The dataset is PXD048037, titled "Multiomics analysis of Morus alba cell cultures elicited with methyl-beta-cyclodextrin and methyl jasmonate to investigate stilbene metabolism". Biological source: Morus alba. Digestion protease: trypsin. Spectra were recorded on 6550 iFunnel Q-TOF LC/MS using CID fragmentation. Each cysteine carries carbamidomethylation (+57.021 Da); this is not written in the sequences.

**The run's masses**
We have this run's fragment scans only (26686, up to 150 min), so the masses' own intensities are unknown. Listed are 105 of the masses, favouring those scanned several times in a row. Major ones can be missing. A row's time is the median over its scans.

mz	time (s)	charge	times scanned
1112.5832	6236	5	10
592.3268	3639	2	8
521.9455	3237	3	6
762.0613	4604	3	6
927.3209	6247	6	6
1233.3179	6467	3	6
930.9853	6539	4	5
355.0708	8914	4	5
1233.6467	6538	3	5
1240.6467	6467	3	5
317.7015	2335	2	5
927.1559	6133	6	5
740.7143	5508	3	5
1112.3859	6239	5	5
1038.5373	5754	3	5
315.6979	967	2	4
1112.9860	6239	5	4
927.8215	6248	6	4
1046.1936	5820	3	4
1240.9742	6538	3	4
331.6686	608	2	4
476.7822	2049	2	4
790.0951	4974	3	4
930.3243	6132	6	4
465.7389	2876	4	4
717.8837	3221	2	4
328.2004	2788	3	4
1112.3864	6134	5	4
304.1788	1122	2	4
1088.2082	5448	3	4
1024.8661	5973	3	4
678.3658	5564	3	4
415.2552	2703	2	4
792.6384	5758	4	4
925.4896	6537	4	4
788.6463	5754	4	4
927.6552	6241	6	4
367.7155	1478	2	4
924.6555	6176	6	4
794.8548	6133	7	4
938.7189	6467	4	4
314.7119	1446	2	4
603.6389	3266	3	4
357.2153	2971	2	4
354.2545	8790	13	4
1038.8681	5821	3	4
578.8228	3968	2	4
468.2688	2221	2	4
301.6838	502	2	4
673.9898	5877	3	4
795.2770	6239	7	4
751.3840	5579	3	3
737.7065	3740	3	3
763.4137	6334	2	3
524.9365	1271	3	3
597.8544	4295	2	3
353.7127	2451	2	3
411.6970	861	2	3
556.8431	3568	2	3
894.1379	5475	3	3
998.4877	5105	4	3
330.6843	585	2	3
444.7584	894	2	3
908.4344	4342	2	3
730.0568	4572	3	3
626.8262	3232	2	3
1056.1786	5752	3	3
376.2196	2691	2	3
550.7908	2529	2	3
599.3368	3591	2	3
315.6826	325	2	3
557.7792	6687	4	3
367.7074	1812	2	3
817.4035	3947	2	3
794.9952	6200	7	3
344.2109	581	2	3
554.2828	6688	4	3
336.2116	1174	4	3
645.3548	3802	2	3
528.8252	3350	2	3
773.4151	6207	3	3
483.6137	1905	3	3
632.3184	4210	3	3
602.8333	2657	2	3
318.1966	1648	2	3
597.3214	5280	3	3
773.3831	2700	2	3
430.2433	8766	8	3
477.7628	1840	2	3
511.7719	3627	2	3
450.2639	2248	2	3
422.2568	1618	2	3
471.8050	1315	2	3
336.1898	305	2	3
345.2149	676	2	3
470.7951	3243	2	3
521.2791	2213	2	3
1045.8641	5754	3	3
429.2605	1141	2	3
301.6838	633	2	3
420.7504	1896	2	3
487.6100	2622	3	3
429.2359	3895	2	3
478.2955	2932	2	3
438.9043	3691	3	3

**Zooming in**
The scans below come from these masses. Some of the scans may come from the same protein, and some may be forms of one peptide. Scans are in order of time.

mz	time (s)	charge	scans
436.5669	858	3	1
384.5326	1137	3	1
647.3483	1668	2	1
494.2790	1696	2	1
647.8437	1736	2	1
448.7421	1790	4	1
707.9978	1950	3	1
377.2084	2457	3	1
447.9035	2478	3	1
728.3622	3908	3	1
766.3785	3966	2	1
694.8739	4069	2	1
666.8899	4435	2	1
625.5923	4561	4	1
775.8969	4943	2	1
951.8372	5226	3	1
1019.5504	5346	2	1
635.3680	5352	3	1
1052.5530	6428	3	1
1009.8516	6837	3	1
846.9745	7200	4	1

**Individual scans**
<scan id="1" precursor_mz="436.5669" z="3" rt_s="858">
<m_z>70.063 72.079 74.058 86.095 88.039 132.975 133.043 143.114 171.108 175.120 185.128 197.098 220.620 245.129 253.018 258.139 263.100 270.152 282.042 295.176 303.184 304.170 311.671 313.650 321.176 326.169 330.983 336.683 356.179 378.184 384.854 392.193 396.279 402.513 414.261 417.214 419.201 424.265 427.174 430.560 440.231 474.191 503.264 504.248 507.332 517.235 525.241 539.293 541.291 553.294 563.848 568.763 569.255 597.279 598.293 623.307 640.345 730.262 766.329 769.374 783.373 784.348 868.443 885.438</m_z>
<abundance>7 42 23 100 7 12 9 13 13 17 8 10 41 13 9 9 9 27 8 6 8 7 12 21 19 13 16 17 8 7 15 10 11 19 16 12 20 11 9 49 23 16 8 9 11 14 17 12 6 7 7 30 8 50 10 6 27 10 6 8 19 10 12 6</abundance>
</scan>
Putative peptide: RGPITDEVHQR
Chance of being right: 0.99
Source protein: Lysosomal alpha-mannosidase (L484_008686, W9R0K3, Morus notabilis)
Peak identities: 70.063: immonium P, 72.079: immonium V, 86.095: immonium L/I, 88.039: immonium D, 175.120: y1, 220.620: y3 2+, 270.152: y4 2+, 303.184: y2, 311.671: b6-H2O 2+, 326.169: y5-NH3 2+, 392.193: y6 2+, 424.265: b4, 430.560: precursor-H2O 3+, 440.231: y3, 503.264: b9 2+, 623.307: b6-NH3, 640.345: b6, 769.374: b7, 783.373: y6, 868.443: b8

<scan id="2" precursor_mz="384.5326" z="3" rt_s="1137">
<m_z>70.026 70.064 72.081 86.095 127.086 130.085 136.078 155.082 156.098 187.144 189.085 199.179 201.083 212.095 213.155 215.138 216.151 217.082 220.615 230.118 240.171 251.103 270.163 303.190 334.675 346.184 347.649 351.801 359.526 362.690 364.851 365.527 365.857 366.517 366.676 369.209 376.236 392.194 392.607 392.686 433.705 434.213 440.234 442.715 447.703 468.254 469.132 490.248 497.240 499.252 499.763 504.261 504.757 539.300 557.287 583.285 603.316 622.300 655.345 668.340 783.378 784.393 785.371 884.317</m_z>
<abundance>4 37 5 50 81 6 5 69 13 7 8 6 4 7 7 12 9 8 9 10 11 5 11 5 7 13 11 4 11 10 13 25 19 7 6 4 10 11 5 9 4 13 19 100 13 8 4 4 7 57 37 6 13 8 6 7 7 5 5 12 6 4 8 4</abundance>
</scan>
Compared with scan 1, the neutral mass is about 156.10 Da lighter. The peaks in common include scan 1's y3, y6 and y6 2+.
Putative peptide: GPITDEVHQR
Chance of being right: 0.99
Source protein: Lysosomal alpha-mannosidase (L484_008686, W9R0K3, Morus notabilis)
Peak identities: 70.064: immonium P, 72.081: immonium V, 86.095: immonium L/I, 127.086: a2, 155.082: b2, 187.144: internal IT-CO, 189.085: internal TD-CO, 215.138: internal IT, 217.082: internal TD, 240.171: a3, 334.675: y5 2+, 369.209: b4, 392.194: y6 2+, 433.705: y7-H2O 2+, 440.234: y3, 442.715: y7 2+, 490.248: y8-H2O 2+, 499.252: y8 2+, 539.300: y4, 668.340: y5, 783.378: y6

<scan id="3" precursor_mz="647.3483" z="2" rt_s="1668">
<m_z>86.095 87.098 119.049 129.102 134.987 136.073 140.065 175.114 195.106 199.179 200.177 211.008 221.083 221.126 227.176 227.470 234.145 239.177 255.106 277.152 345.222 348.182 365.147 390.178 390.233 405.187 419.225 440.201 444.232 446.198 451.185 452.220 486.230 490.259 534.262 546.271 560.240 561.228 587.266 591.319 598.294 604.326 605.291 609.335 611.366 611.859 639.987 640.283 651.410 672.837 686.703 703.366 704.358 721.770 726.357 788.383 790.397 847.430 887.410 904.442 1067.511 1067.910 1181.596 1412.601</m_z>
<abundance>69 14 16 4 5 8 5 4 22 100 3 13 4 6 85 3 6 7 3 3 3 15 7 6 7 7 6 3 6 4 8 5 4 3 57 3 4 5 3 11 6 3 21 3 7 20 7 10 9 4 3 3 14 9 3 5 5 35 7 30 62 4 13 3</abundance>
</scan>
Putative peptide: IIYGGSVNAANSK
Chance of being right: 0.99
Source protein: Triosephosphate isomerase, cytosolic (L484_010743, W9S728, Morus notabilis)
Peak identities: 86.095: immonium L/I, 87.098: immonium L/I M+1, 129.102: y1-H2O, 136.073: immonium Y, 199.179: a2, 227.176: b2, 234.145: y2, 277.152: internal IY, 348.182: y3, 365.147: internal YGGS, 390.233: b3, 419.225: y4, 490.259: y5, 534.262: y11 2+, 591.319: b6, 703.366: y7, 790.397: y8, 847.430: y9, 887.410: y10-NH3, 904.442: y10, 1067.511: y11

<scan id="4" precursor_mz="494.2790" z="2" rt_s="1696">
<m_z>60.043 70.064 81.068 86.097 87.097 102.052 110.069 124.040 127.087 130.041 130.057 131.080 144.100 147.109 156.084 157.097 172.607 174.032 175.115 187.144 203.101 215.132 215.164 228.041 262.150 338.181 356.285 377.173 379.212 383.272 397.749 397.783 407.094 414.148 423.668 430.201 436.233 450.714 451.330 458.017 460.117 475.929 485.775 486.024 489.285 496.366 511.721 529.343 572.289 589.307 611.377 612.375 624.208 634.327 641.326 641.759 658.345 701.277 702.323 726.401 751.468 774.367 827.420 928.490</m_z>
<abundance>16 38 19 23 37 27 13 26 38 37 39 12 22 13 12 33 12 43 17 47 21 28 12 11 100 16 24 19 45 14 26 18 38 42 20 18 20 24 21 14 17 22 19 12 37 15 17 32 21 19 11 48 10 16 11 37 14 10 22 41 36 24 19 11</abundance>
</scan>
Putative peptide: RLLLDDSR
Chance of being right: 0.90
Source protein: Lysosomal alpha-mannosidase (L484_008686, W9R0K3, Morus notabilis)
Peak identities: 60.043: immonium S, 86.097: immonium L/I, 175.115: y1, 262.150: y2, 377.173: y3, 383.272: b3, 485.775: precursor-NH3 2+, 496.366: b4, 611.377: b5, 726.401: b6

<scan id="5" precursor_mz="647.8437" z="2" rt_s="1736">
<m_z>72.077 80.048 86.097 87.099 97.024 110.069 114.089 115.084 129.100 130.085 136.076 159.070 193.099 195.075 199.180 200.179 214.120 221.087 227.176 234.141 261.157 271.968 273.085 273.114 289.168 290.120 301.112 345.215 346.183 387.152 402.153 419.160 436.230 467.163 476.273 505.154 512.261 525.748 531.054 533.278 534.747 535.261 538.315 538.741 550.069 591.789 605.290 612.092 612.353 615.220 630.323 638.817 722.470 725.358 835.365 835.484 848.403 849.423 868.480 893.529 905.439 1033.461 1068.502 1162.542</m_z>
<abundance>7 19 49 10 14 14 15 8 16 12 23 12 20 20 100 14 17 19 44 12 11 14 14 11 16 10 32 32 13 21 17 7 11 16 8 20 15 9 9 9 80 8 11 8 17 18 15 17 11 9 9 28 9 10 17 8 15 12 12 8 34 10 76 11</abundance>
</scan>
Putative peptide: IIYGGSVNAAN[Deamidated]SK
Chance of being right: 0.25
Alternatives: IIYGGSVN[Deamidated]AANSK (confidence 0.20); another sequence or form (confidence 0.55)
The site of the modification is ambiguous.
Source protein: Triosephosphate isomerase, cytosolic (L484_010743, W9S728, Morus notabilis), if the peptide is right
Peak identities for the leading candidate: 86.097: immonium L/I, 130.085: y1-NH3, 136.076: immonium Y, 199.180: a2, 227.176: b2, 234.141: y2, 525.748: y11-H2O 2+, 534.747: y11 2+, 605.290: y6, 848.403: y9, 905.439: y10, 1068.502: y11

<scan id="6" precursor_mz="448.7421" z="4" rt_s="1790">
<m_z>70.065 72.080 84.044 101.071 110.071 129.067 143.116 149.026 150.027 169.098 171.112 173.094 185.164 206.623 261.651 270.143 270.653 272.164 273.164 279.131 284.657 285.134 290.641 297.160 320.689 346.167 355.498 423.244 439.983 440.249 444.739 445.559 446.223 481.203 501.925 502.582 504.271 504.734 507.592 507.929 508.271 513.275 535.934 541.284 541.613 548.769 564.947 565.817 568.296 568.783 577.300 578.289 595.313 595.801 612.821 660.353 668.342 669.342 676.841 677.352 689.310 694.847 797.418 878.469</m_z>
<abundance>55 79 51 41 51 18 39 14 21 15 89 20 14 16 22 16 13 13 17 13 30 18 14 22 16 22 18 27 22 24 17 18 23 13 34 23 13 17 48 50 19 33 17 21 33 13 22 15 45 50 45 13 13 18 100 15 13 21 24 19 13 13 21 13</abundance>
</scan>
Putative peptide: VATPAQAQEVHDELRK
Chance of being right: 0.90
Source protein: Triosephosphate isomerase, cytosolic (L484_010743, W9S728, Morus notabilis)
Peak identities: 70.065: immonium P, 72.080: immonium V, 84.044: immonium E-H2O, 101.071: immonium Q, 110.071: immonium H, 143.116: a2, 169.098: internal PA, 171.112: b2, 270.143: internal ATP, 272.164: b3, 440.249: b5, 481.203: internal EVHD, 504.271: y8-H2O 2+, 507.592: y13 3+, 507.929: y13 3+ M+1, 513.275: y8 2+, 541.284: y14 3+, 541.613: y14 3+ M+1, 568.296: y9-H2O 2+, 568.783: y9-NH3 2+, 577.300: y9 2+, 612.821: y10 2+, 668.342: y11-NH3 2+, 676.841: y11 2+, 797.418: y6, 878.469: y7-H2O

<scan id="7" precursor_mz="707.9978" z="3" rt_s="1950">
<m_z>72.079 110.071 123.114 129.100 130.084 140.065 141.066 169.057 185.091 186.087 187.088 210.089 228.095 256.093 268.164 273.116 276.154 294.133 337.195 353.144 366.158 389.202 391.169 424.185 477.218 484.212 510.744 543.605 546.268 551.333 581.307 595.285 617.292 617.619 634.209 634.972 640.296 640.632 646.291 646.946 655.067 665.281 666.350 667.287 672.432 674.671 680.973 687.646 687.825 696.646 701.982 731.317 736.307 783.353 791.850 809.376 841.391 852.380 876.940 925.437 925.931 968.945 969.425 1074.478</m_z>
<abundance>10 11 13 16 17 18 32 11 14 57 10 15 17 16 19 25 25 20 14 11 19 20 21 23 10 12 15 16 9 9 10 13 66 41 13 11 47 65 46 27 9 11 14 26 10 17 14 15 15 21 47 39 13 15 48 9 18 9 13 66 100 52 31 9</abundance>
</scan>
Putative peptide: ANSPAVSIDGHENVPENDEK
Chance of being right: 0.90
Source protein: Vignain (L484_018940, W9RJW0, Morus notabilis)
Peak identities: 72.079: immonium V, 110.071: immonium H, 129.100: y1-H2O, 130.084: y1-NH3, 186.087: b2, 187.088: y3-H2O 2+, 256.093: b3-NH3, 268.164: internal PAV, 273.116: b3, 276.154: y2, 353.144: b4-NH3, 366.158: y6 2+, 424.185: b5-NH3, 617.292: y17 3+, 687.825: b14-NH3 2+, 701.982: precursor-H2O 3+, 731.317: y6, 791.850: y14 2+, 809.376: b16 2+, 841.391: y15 2+, 925.437: y17 2+, 925.931: y17 2+ M+1, 968.945: y18 2+

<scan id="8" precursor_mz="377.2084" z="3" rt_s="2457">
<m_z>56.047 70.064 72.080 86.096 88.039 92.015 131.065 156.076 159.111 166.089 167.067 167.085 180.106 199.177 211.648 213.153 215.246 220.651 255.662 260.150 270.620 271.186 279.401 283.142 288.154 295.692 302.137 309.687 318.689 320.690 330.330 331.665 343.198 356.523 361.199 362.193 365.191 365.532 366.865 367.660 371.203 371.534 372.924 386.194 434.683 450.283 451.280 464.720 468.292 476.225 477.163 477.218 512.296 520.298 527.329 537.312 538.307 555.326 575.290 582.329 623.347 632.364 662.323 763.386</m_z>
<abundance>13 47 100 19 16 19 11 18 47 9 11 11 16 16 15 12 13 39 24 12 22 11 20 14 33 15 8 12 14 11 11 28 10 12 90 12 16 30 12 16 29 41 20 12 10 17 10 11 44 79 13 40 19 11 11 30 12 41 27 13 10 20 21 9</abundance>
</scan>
Putative peptide: RLPTSVDWR
Chance of being right: 0.98
Source protein: Vignain (L484_018940, W9RJW0, Morus notabilis)
Peak identities: 70.064: immonium P, 72.080: immonium V, 86.096: immonium L/I, 88.039: immonium D, 288.154: y4 2+, 302.137: internal SVD, 318.689: b6-H2O 2+, 331.665: y5 2+, 361.199: y2, 371.203: precursor-H2O 3+, 371.534: precursor-NH3 3+, 450.283: b4-H2O, 468.292: b4, 476.225: y3, 527.329: a5, 537.312: b5-H2O, 538.307: b5-NH3, 555.326: b5, 575.290: y4, 662.323: y5, 763.386: y6

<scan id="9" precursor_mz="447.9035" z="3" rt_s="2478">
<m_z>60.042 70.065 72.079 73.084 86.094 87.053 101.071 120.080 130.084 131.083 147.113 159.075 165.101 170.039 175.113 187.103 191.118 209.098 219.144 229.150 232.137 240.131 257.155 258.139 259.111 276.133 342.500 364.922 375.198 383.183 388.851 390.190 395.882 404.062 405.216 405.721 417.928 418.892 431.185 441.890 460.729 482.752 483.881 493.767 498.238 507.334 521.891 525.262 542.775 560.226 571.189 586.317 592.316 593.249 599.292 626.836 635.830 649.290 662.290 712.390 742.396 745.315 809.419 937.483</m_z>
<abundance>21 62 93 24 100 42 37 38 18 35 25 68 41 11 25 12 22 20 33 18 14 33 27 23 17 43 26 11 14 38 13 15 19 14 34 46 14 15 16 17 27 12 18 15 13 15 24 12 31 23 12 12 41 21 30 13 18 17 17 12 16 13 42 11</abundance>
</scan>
Putative peptide: ASVFQPITDAHR
Chance of being right: 0.99
Source protein: Dolichyl-diphosphooligosaccharide--protein glycosyltransferase subunit 2 (L484_005645, W9RFI4, Morus notabilis)
Peak identities: 70.065: immonium P, 72.079: immonium V, 86.094: immonium L/I, 101.071: immonium Q, 120.080: immonium F, 131.083: a2, 159.075: b2, 240.131: b3-H2O, 276.133: internal FQ, 405.216: b4, 441.890: precursor-H2O 3+, 460.729: y8-NH3 2+, 498.238: y4, 542.775: y9 2+, 592.316: y10 2+, 599.292: y5, 626.836: y11-H2O 2+, 635.830: y11 2+, 809.419: y7, 937.483: y8

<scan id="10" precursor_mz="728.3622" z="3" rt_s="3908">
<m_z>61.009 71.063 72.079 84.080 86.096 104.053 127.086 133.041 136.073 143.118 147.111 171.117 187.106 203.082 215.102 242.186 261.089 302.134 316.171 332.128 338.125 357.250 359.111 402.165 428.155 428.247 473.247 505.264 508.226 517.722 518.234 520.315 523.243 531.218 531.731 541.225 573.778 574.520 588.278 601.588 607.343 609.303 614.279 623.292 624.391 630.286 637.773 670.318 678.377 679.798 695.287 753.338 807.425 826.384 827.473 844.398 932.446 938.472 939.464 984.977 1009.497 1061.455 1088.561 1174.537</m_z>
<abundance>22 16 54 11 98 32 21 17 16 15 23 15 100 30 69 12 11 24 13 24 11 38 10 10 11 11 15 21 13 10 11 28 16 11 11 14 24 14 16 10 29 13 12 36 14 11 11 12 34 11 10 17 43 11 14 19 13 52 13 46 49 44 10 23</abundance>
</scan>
Putative peptide: DVSN[Deamidated]KEGLCGIAMEASYPIK
Chance of being right: 0.90
Source protein: Vignain (L484_018940, W9RJW0, Morus notabilis)
Peak identities: 72.079: immonium V, 84.080: immonium K-NH3, 86.096: immonium L/I, 104.053: immonium M, 136.073: immonium Y, 147.111: y1, 187.106: a2, 215.102: b2, 242.186: y2-H2O, 261.089: internal ME, 302.134: b3, 316.171: internal IAM, 332.128: internal AME, 357.250: y3, 428.247: internal KEGL, 505.264: y9 2+, 520.315: y4, 607.343: y5, 614.279: b12-H2O 2+, 623.292: b12 2+, 670.318: y12 2+, 678.377: y6, 679.798: b13-H2O 2+, 753.338: b14 2+, 807.425: y7, 826.384: b8-H2O, 844.398: b8, 932.446: y17-H2O 2+, 938.472: y8, 984.977: y18 2+, 1009.497: y9, 1061.455: b10, 1174.537: b11

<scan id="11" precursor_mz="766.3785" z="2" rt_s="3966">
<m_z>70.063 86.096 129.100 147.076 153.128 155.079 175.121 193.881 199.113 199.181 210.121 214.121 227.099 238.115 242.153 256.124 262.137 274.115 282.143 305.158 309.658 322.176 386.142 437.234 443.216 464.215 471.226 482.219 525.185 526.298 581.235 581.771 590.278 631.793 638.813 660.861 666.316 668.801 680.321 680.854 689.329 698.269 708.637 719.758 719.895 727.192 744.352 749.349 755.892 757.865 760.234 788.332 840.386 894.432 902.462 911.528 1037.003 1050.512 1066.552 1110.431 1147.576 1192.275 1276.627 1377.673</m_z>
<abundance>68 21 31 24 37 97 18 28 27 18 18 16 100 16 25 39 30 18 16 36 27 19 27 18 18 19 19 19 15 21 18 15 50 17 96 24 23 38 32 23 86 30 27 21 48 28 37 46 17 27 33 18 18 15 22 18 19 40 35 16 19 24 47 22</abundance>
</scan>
Putative peptide: GPTPEPLCQVMFR
Chance of being right: 0.99
Source protein: Lactoylglutathione lyase (L484_003661, W9RWM6, Morus notabilis)
Peak identities: 70.063: immonium P, 86.096: immonium L/I, 155.079: b2, 175.121: y1, 238.115: b3-H2O, 256.124: b3, 305.158: y2-NH3, 437.234: internal PEPL, 464.215: b5-H2O, 482.219: b5, 581.771: y9-NH3 2+, 590.278: y9 2+, 638.813: y10 2+, 680.321: y11-H2O 2+, 689.329: y11 2+, 757.865: precursor-NH3 2+, 840.386: y6, 1050.512: y8, 1276.627: y10, 1377.673: y11

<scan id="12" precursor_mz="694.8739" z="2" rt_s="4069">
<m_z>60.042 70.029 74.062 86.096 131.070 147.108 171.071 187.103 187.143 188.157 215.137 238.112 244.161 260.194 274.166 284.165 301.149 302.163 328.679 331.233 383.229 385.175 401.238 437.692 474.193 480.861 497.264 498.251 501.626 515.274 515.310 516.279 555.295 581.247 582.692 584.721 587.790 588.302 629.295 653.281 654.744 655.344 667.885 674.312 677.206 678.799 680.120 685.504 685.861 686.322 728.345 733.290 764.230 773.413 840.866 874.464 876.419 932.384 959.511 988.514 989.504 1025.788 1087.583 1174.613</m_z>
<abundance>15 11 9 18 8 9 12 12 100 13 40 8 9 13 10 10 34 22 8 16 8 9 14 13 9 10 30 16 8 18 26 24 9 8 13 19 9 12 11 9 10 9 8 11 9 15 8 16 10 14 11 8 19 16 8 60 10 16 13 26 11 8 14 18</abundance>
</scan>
Putative peptide: TLSVNPFDPSALK
Chance of being right: 0.99
Source protein: Ribosome-recycling factor, chloroplastic (L484_017878, W9SAR3, Morus notabilis)
Peak identities: 86.096: immonium L/I, 187.143: a2, 215.137: b2, 260.194: y2, 284.165: b3-H2O, 301.149: internal SVN, 331.233: y3, 383.229: b4-H2O, 401.238: b4, 474.193: internal NPFD, 497.264: b5-H2O, 498.251: b5-NH3, 515.274: b5, 515.310: y5, 685.861: precursor-H2O 2+, 874.464: y8, 988.514: y9, 1087.583: y10, 1174.613: y11

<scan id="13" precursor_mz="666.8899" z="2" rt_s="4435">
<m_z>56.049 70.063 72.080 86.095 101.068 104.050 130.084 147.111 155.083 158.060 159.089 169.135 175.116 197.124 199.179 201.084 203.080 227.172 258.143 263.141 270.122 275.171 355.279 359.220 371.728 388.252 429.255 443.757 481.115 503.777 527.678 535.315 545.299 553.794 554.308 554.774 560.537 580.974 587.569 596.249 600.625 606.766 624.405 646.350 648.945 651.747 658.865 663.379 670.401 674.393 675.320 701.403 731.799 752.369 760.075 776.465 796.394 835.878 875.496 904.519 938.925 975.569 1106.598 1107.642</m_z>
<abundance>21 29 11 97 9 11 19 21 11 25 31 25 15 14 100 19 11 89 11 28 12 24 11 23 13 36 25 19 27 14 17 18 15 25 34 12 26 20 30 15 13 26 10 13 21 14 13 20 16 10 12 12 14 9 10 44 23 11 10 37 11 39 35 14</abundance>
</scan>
Putative peptide: LIMAQIQFLQK
Chance of being right: 0.99
Source protein: Uncharacterized protein (L484_002458, W9S4C0, Morus notabilis)
Peak identities: 86.095: immonium L/I, 104.050: immonium M, 130.084: y1-NH3, 147.111: y1, 199.179: a2, 227.172: b2, 258.143: y2-NH3, 275.171: y2, 388.252: y3, 429.255: b4, 535.315: y4, 545.299: y9-NH3 2+, 553.794: y9 2+, 646.350: y5-NH3, 663.379: y5, 670.401: b6, 776.465: y6, 904.519: y7, 975.569: y8, 1106.598: y9

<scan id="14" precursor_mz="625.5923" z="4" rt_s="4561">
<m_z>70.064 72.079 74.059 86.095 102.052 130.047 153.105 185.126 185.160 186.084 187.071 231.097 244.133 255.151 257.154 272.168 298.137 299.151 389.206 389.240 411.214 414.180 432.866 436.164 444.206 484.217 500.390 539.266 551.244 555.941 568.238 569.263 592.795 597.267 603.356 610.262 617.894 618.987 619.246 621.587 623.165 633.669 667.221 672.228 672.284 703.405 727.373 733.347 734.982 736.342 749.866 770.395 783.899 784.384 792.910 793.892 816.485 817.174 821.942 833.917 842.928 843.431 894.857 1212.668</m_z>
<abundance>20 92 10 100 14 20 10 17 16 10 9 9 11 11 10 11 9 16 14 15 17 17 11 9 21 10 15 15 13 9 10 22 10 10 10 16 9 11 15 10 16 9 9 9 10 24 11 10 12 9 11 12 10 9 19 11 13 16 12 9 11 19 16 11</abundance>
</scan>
Putative peptide: LAHLYEIGEDKDLSVLTNVELK
Chance of being right: 0.90
Source protein: Lysosomal alpha-mannosidase (L484_008686, W9R0K3, Morus notabilis)
Peak identities: 72.079: immonium V, 74.059: y1 2+, 86.095: immonium L/I, 185.126: b2, 389.240: y3, 444.206: internal TNVE, 703.405: y6, 727.373: b6, 783.899: b14-H2O 2+, 784.384: b14-NH3 2+, 792.910: b14 2+, 816.485: y7, 821.942: y15-NH3 2+, 833.917: b15-NH3 2+, 1212.668: y11-H2O

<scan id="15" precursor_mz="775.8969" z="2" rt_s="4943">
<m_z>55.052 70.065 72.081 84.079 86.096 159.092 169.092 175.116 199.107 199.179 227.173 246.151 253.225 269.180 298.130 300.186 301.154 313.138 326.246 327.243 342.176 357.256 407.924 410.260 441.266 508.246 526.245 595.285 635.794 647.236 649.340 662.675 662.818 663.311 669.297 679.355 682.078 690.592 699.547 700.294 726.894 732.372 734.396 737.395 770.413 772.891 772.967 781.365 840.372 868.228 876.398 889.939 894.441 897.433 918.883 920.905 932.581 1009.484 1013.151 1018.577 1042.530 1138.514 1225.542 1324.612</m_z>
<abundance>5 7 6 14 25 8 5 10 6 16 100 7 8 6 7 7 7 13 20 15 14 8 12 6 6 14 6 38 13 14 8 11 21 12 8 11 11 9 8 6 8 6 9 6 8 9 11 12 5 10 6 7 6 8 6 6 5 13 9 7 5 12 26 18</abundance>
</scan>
Putative peptide: LLVSEDLWSFGER
Chance of being right: 0.99
Source protein: a variant or close relative of phosphoenolpyruvate carboxylase (L484_010342, W9RNP2, Morus notabilis)
Peak identities: 72.081: immonium V, 86.096: immonium L/I, 159.092: immonium W, 175.116: y1, 199.179: a2, 227.173: b2, 326.246: b3, 508.246: y4, 595.285: y5, 662.818: y11 2+, 781.365: y6, 894.441: y7, 1009.484: y8, 1138.514: y9, 1225.542: y10, 1324.612: y11

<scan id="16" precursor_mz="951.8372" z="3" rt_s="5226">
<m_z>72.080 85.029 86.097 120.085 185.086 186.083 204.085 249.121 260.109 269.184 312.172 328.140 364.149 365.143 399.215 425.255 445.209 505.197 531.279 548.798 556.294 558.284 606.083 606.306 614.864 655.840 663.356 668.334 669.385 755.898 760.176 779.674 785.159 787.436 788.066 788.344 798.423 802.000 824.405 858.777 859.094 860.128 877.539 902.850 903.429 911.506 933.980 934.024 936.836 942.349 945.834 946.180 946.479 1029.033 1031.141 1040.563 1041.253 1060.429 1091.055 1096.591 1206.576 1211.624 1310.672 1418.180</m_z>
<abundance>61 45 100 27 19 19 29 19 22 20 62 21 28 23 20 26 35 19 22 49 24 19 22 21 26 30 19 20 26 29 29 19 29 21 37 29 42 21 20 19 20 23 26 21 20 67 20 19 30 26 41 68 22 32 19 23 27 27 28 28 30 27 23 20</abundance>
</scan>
Putative peptide: EFSVLVDRPVGGSSIVDGQIELMLHR
Chance of being right: 0.90
Source protein: Lysosomal alpha-mannosidase (L484_008686, W9R0K3, Morus notabilis)
Peak identities: 72.080: immonium V, 86.097: immonium L/I, 249.121: a2, 312.172: y2, 364.149: b3, 425.255: y3, 445.209: b4-H2O, 548.798: y9 2+, 556.294: y4, 558.284: b5-H2O, 606.306: y10 2+, 655.840: y11 2+, 663.356: b13-H2O 2+, 669.385: y5, 755.898: y13 2+, 798.423: y6, 911.506: y7, 945.834: precursor-H2O 3+, 946.479: b8, 1096.591: y9, 1206.576: b23-NH3 2+, 1211.624: y10, 1310.672: y11

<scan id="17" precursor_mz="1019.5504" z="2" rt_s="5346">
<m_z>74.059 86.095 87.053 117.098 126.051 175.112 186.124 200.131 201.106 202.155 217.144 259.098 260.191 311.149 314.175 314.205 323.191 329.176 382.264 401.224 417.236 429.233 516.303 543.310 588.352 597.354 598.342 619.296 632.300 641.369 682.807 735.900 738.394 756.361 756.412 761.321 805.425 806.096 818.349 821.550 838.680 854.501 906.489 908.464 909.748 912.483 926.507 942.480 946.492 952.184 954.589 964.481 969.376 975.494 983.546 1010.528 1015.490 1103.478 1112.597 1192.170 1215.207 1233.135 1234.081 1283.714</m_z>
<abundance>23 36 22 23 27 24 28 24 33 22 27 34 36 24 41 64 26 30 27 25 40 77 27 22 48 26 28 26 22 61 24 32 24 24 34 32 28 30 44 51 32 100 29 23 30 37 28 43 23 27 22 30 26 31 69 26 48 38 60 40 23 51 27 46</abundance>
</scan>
Putative peptide: VLTDLVDGLEEPAVAVELR
Chance of being right: 0.90
Source protein: phosphoglucomutase (alpha-D-glucose-1,6-bisphosphate-dependent) (L484_001565, W9SPR1, Morus notabilis)
Peak identities: 74.059: immonium T, 86.095: immonium L/I, 314.205: b3, 417.236: y3, 429.233: b4, 516.303: y4, 738.394: b7-H2O, 756.412: b7, 805.425: y15 2+, 854.501: y8, 926.507: b9, 983.546: y9, 1010.528: precursor-H2O 2+, 1112.597: y10

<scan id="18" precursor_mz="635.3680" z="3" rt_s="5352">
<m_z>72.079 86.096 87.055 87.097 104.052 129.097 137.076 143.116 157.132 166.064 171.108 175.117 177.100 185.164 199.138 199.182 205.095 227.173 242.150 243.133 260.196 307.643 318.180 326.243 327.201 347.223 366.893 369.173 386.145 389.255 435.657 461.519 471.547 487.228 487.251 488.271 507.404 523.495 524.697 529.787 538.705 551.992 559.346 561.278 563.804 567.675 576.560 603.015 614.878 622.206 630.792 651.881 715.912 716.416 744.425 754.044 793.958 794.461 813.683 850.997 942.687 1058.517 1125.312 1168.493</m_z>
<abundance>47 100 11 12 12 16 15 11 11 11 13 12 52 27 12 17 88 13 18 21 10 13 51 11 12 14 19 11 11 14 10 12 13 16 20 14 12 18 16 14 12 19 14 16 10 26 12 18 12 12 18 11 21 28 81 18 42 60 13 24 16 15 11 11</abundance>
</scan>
Putative peptide: GFLVGGASLKPEFIDIIK
Chance of being right: 0.80
Alternatives: another sequence or form (confidence 0.20)
Source protein: Triosephosphate isomerase, cytosolic (L484_010743, W9S728, Morus notabilis), if the peptide is right
Peak identities: 72.079: immonium V, 86.096: immonium L/I, 87.097: immonium L/I M+1, 177.100: a2, 205.095: b2, 260.196: y2, 318.180: b3, 327.201: internal LVGG, 487.251: internal PEFI, 651.881: y11 2+, 715.912: y13 2+, 716.416: y13 2+ M+1, 744.425: y14 2+, 793.958: y15 2+, 794.461: y15 2+ M+1

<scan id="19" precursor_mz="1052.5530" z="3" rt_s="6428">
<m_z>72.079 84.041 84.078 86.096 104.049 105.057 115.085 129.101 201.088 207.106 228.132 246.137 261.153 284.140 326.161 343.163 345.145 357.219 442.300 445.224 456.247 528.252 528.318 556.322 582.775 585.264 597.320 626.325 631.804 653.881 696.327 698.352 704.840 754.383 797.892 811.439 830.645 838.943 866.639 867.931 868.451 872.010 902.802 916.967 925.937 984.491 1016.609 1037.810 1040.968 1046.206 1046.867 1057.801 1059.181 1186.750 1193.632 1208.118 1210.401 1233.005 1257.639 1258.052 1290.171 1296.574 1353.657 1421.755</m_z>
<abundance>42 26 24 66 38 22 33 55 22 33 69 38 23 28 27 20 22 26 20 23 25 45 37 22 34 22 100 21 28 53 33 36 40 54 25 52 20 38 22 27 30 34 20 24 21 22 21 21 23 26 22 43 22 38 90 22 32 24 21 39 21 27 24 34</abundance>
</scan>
Putative peptide: KGGAYTGEISAEMLVNLDIPWVIIGHSER
Chance of being right: 0.90
Source protein: Triosephosphate isomerase, cytosolic (L484_010743, W9S728, Morus notabilis)
Peak identities: 72.079: immonium V, 86.096: immonium L/I, 104.049: immonium M, 284.140: y5-H2O 2+, 528.252: y4, 582.775: b12 2+, 585.264: y5, 597.320: y10 2+, 696.327: b14-NH3 2+, 698.352: y6, 704.840: b14 2+, 754.383: b15 2+, 811.439: y7, 867.931: b17 2+, 1046.867: precursor-NH3 3+, 1193.632: y10, 1421.755: y12

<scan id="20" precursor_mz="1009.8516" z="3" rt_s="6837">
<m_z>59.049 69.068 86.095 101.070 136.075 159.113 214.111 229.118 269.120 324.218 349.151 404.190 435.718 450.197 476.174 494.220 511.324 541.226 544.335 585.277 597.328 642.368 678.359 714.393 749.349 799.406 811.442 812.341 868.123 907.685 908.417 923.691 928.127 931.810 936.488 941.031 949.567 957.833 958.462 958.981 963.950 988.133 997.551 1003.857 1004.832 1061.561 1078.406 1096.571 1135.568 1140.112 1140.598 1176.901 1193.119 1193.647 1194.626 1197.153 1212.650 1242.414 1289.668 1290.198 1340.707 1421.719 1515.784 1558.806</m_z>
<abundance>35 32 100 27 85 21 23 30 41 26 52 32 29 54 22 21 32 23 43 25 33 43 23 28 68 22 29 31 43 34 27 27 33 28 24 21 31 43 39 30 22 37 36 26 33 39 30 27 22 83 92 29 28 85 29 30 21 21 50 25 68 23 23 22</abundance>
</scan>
Compared with scan 19, this peptide measures about 128.10 Da lighter. Shared peaks include scan 19's y5, y7, y10 and y10 2+.
Putative peptide: GGAYTGEISAEMLVNLDIPWVIIGHSER
Chance of being right: 0.90
Source protein: Triosephosphate isomerase, cytosolic (L484_010743, W9S728, Morus notabilis)
Peak identities: 86.095: immonium L/I, 136.075: immonium Y, 349.151: b4, 450.197: b5, 585.277: y5, 597.328: y10 2+, 749.349: b8, 811.442: y7, 1003.857: precursor-H2O 3+, 1096.571: y9, 1140.112: y20 2+, 1193.647: y10, 1289.668: y23 2+, 1421.719: y25 2+

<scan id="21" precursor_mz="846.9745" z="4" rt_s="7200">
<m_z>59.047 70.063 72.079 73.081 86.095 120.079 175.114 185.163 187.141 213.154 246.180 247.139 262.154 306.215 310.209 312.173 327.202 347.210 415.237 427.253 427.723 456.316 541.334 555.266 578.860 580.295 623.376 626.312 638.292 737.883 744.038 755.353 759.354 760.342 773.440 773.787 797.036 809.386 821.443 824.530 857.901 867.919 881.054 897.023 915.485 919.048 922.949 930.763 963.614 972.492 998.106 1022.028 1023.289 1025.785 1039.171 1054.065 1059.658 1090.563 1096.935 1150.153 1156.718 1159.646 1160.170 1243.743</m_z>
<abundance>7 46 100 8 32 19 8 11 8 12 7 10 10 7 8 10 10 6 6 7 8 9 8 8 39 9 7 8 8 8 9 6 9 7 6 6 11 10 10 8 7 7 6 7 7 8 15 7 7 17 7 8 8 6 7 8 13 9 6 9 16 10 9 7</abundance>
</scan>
Putative peptide: IVNTLNEGQVPSQDVVEVVVSPPFVFLPLVK + a sodium ion in place of a proton (+21.982 Da) (site open)
Chance of being right: 0.40
Alternatives: another sequence or form (confidence 0.60)
Source protein: Triosephosphate isomerase, cytosolic (L484_010743, W9S728, Morus notabilis), if the peptide is right
Peak identities: 70.063: immonium P, 72.079: immonium V, 86.095: immonium L/I, 120.079: immonium F, 185.163: a2, 246.180: y2, 327.202: b3, 456.316: y4, 541.334: b5, 578.860: y10 2+, 626.312: internal PSQDVV, 1059.658: y9, 1156.718: y10, 1243.743: y11

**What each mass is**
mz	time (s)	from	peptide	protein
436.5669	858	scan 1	RGPITDEVHQR	Lysosomal alpha-mannosidase (W9R0K3)
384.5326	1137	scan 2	GPITDEVHQR	Lysosomal alpha-mannosidase (W9R0K3)
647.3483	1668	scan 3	IIYGGSVNAANSK	Triosephosphate isomerase, cytosolic (W9S728)
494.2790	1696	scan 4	RLLLDDSR	Lysosomal alpha-mannosidase (W9R0K3)
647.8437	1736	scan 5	IIYGGSVNAAN[Deamidated]SK (only a guess)	Triosephosphate isomerase, cytosolic (W9S728), if the peptide is right
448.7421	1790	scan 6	VATPAQAQEVHDELRK	Triosephosphate isomerase, cytosolic (W9S728)
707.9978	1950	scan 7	ANSPAVSIDGHENVPENDEK	Vignain (W9RJW0)
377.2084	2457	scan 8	RLPTSVDWR	Vignain (W9RJW0)
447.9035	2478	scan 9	ASVFQPITDAHR	Dolichyl-diphosphooligosaccharide--protein glycosyltransferase subunit 2 (W9RFI4)
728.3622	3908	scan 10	DVSN[Deamidated]KEGLCGIAMEASYPIK	Vignain (W9RJW0)
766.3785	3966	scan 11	GPTPEPLCQVMFR	Lactoylglutathione lyase (W9RWM6)
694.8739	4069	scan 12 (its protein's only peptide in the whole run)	TLSVNPFDPSALK	Ribosome-recycling factor, chloroplastic (W9SAR3) (rests on one peptide)
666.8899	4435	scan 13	LIMAQIQFLQK	Uncharacterized protein (W9S4C0)
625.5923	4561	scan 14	LAHLYEIGEDKDLSVLTNVELK	Lysosomal alpha-mannosidase (W9R0K3)
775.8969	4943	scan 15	LLVSEDLWSFGER	a variant or close relative of phosphoenolpyruvate carboxylase (W9RNP2)
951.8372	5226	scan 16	EFSVLVDRPVGGSSIVDGQIELMLHR	Lysosomal alpha-mannosidase (W9R0K3)
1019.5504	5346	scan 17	VLTDLVDGLEEPAVAVELR	phosphoglucomutase (alpha-D-glucose-1,6-bisphosphate-dependent) (W9SPR1)
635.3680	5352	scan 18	GFLVGGASLKPEFIDIIK (uncertain)	Triosephosphate isomerase, cytosolic (W9S728), if the peptide is right
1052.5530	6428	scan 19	KGGAYTGEISAEMLVNLDIPWVIIGHSER	Triosephosphate isomerase, cytosolic (W9S728)
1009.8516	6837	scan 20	GGAYTGEISAEMLVNLDIPWVIIGHSER	Triosephosphate isomerase, cytosolic (W9S728)
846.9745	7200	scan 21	IVNTLNEGQVPSQDVVEVVVSPPFVFLPLVK + a sodium ion in place of a proton (+21.982 Da) (site open) (only a guess)	Triosephosphate isomerase, cytosolic (W9S728), if the peptide is right

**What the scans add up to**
- Scans 1, 2, 4, 14 and 16: 5 peptides of Lysosomal alpha-mannosidase (L484_008686, W9R0K3, Morus notabilis). These scans cover residues 559-569, 667-700 and 800-821 of its 901 residues.
- Scans 3, 6, 19 and 20: 4 peptides of Triosephosphate isomerase, cytosolic (L484_010743, W9S728, Morus notabilis). These scans cover residues 71-99, 176-191 and 207-219 of its 254 residues. Scans 5, 18 and 21 may belong here too.
- Scans 7, 8 and 10: 3 peptides of Vignain (L484_018940, W9RJW0, Morus notabilis). These scans cover residues 127-135, 229-248 and 326-345 of its 362 residues.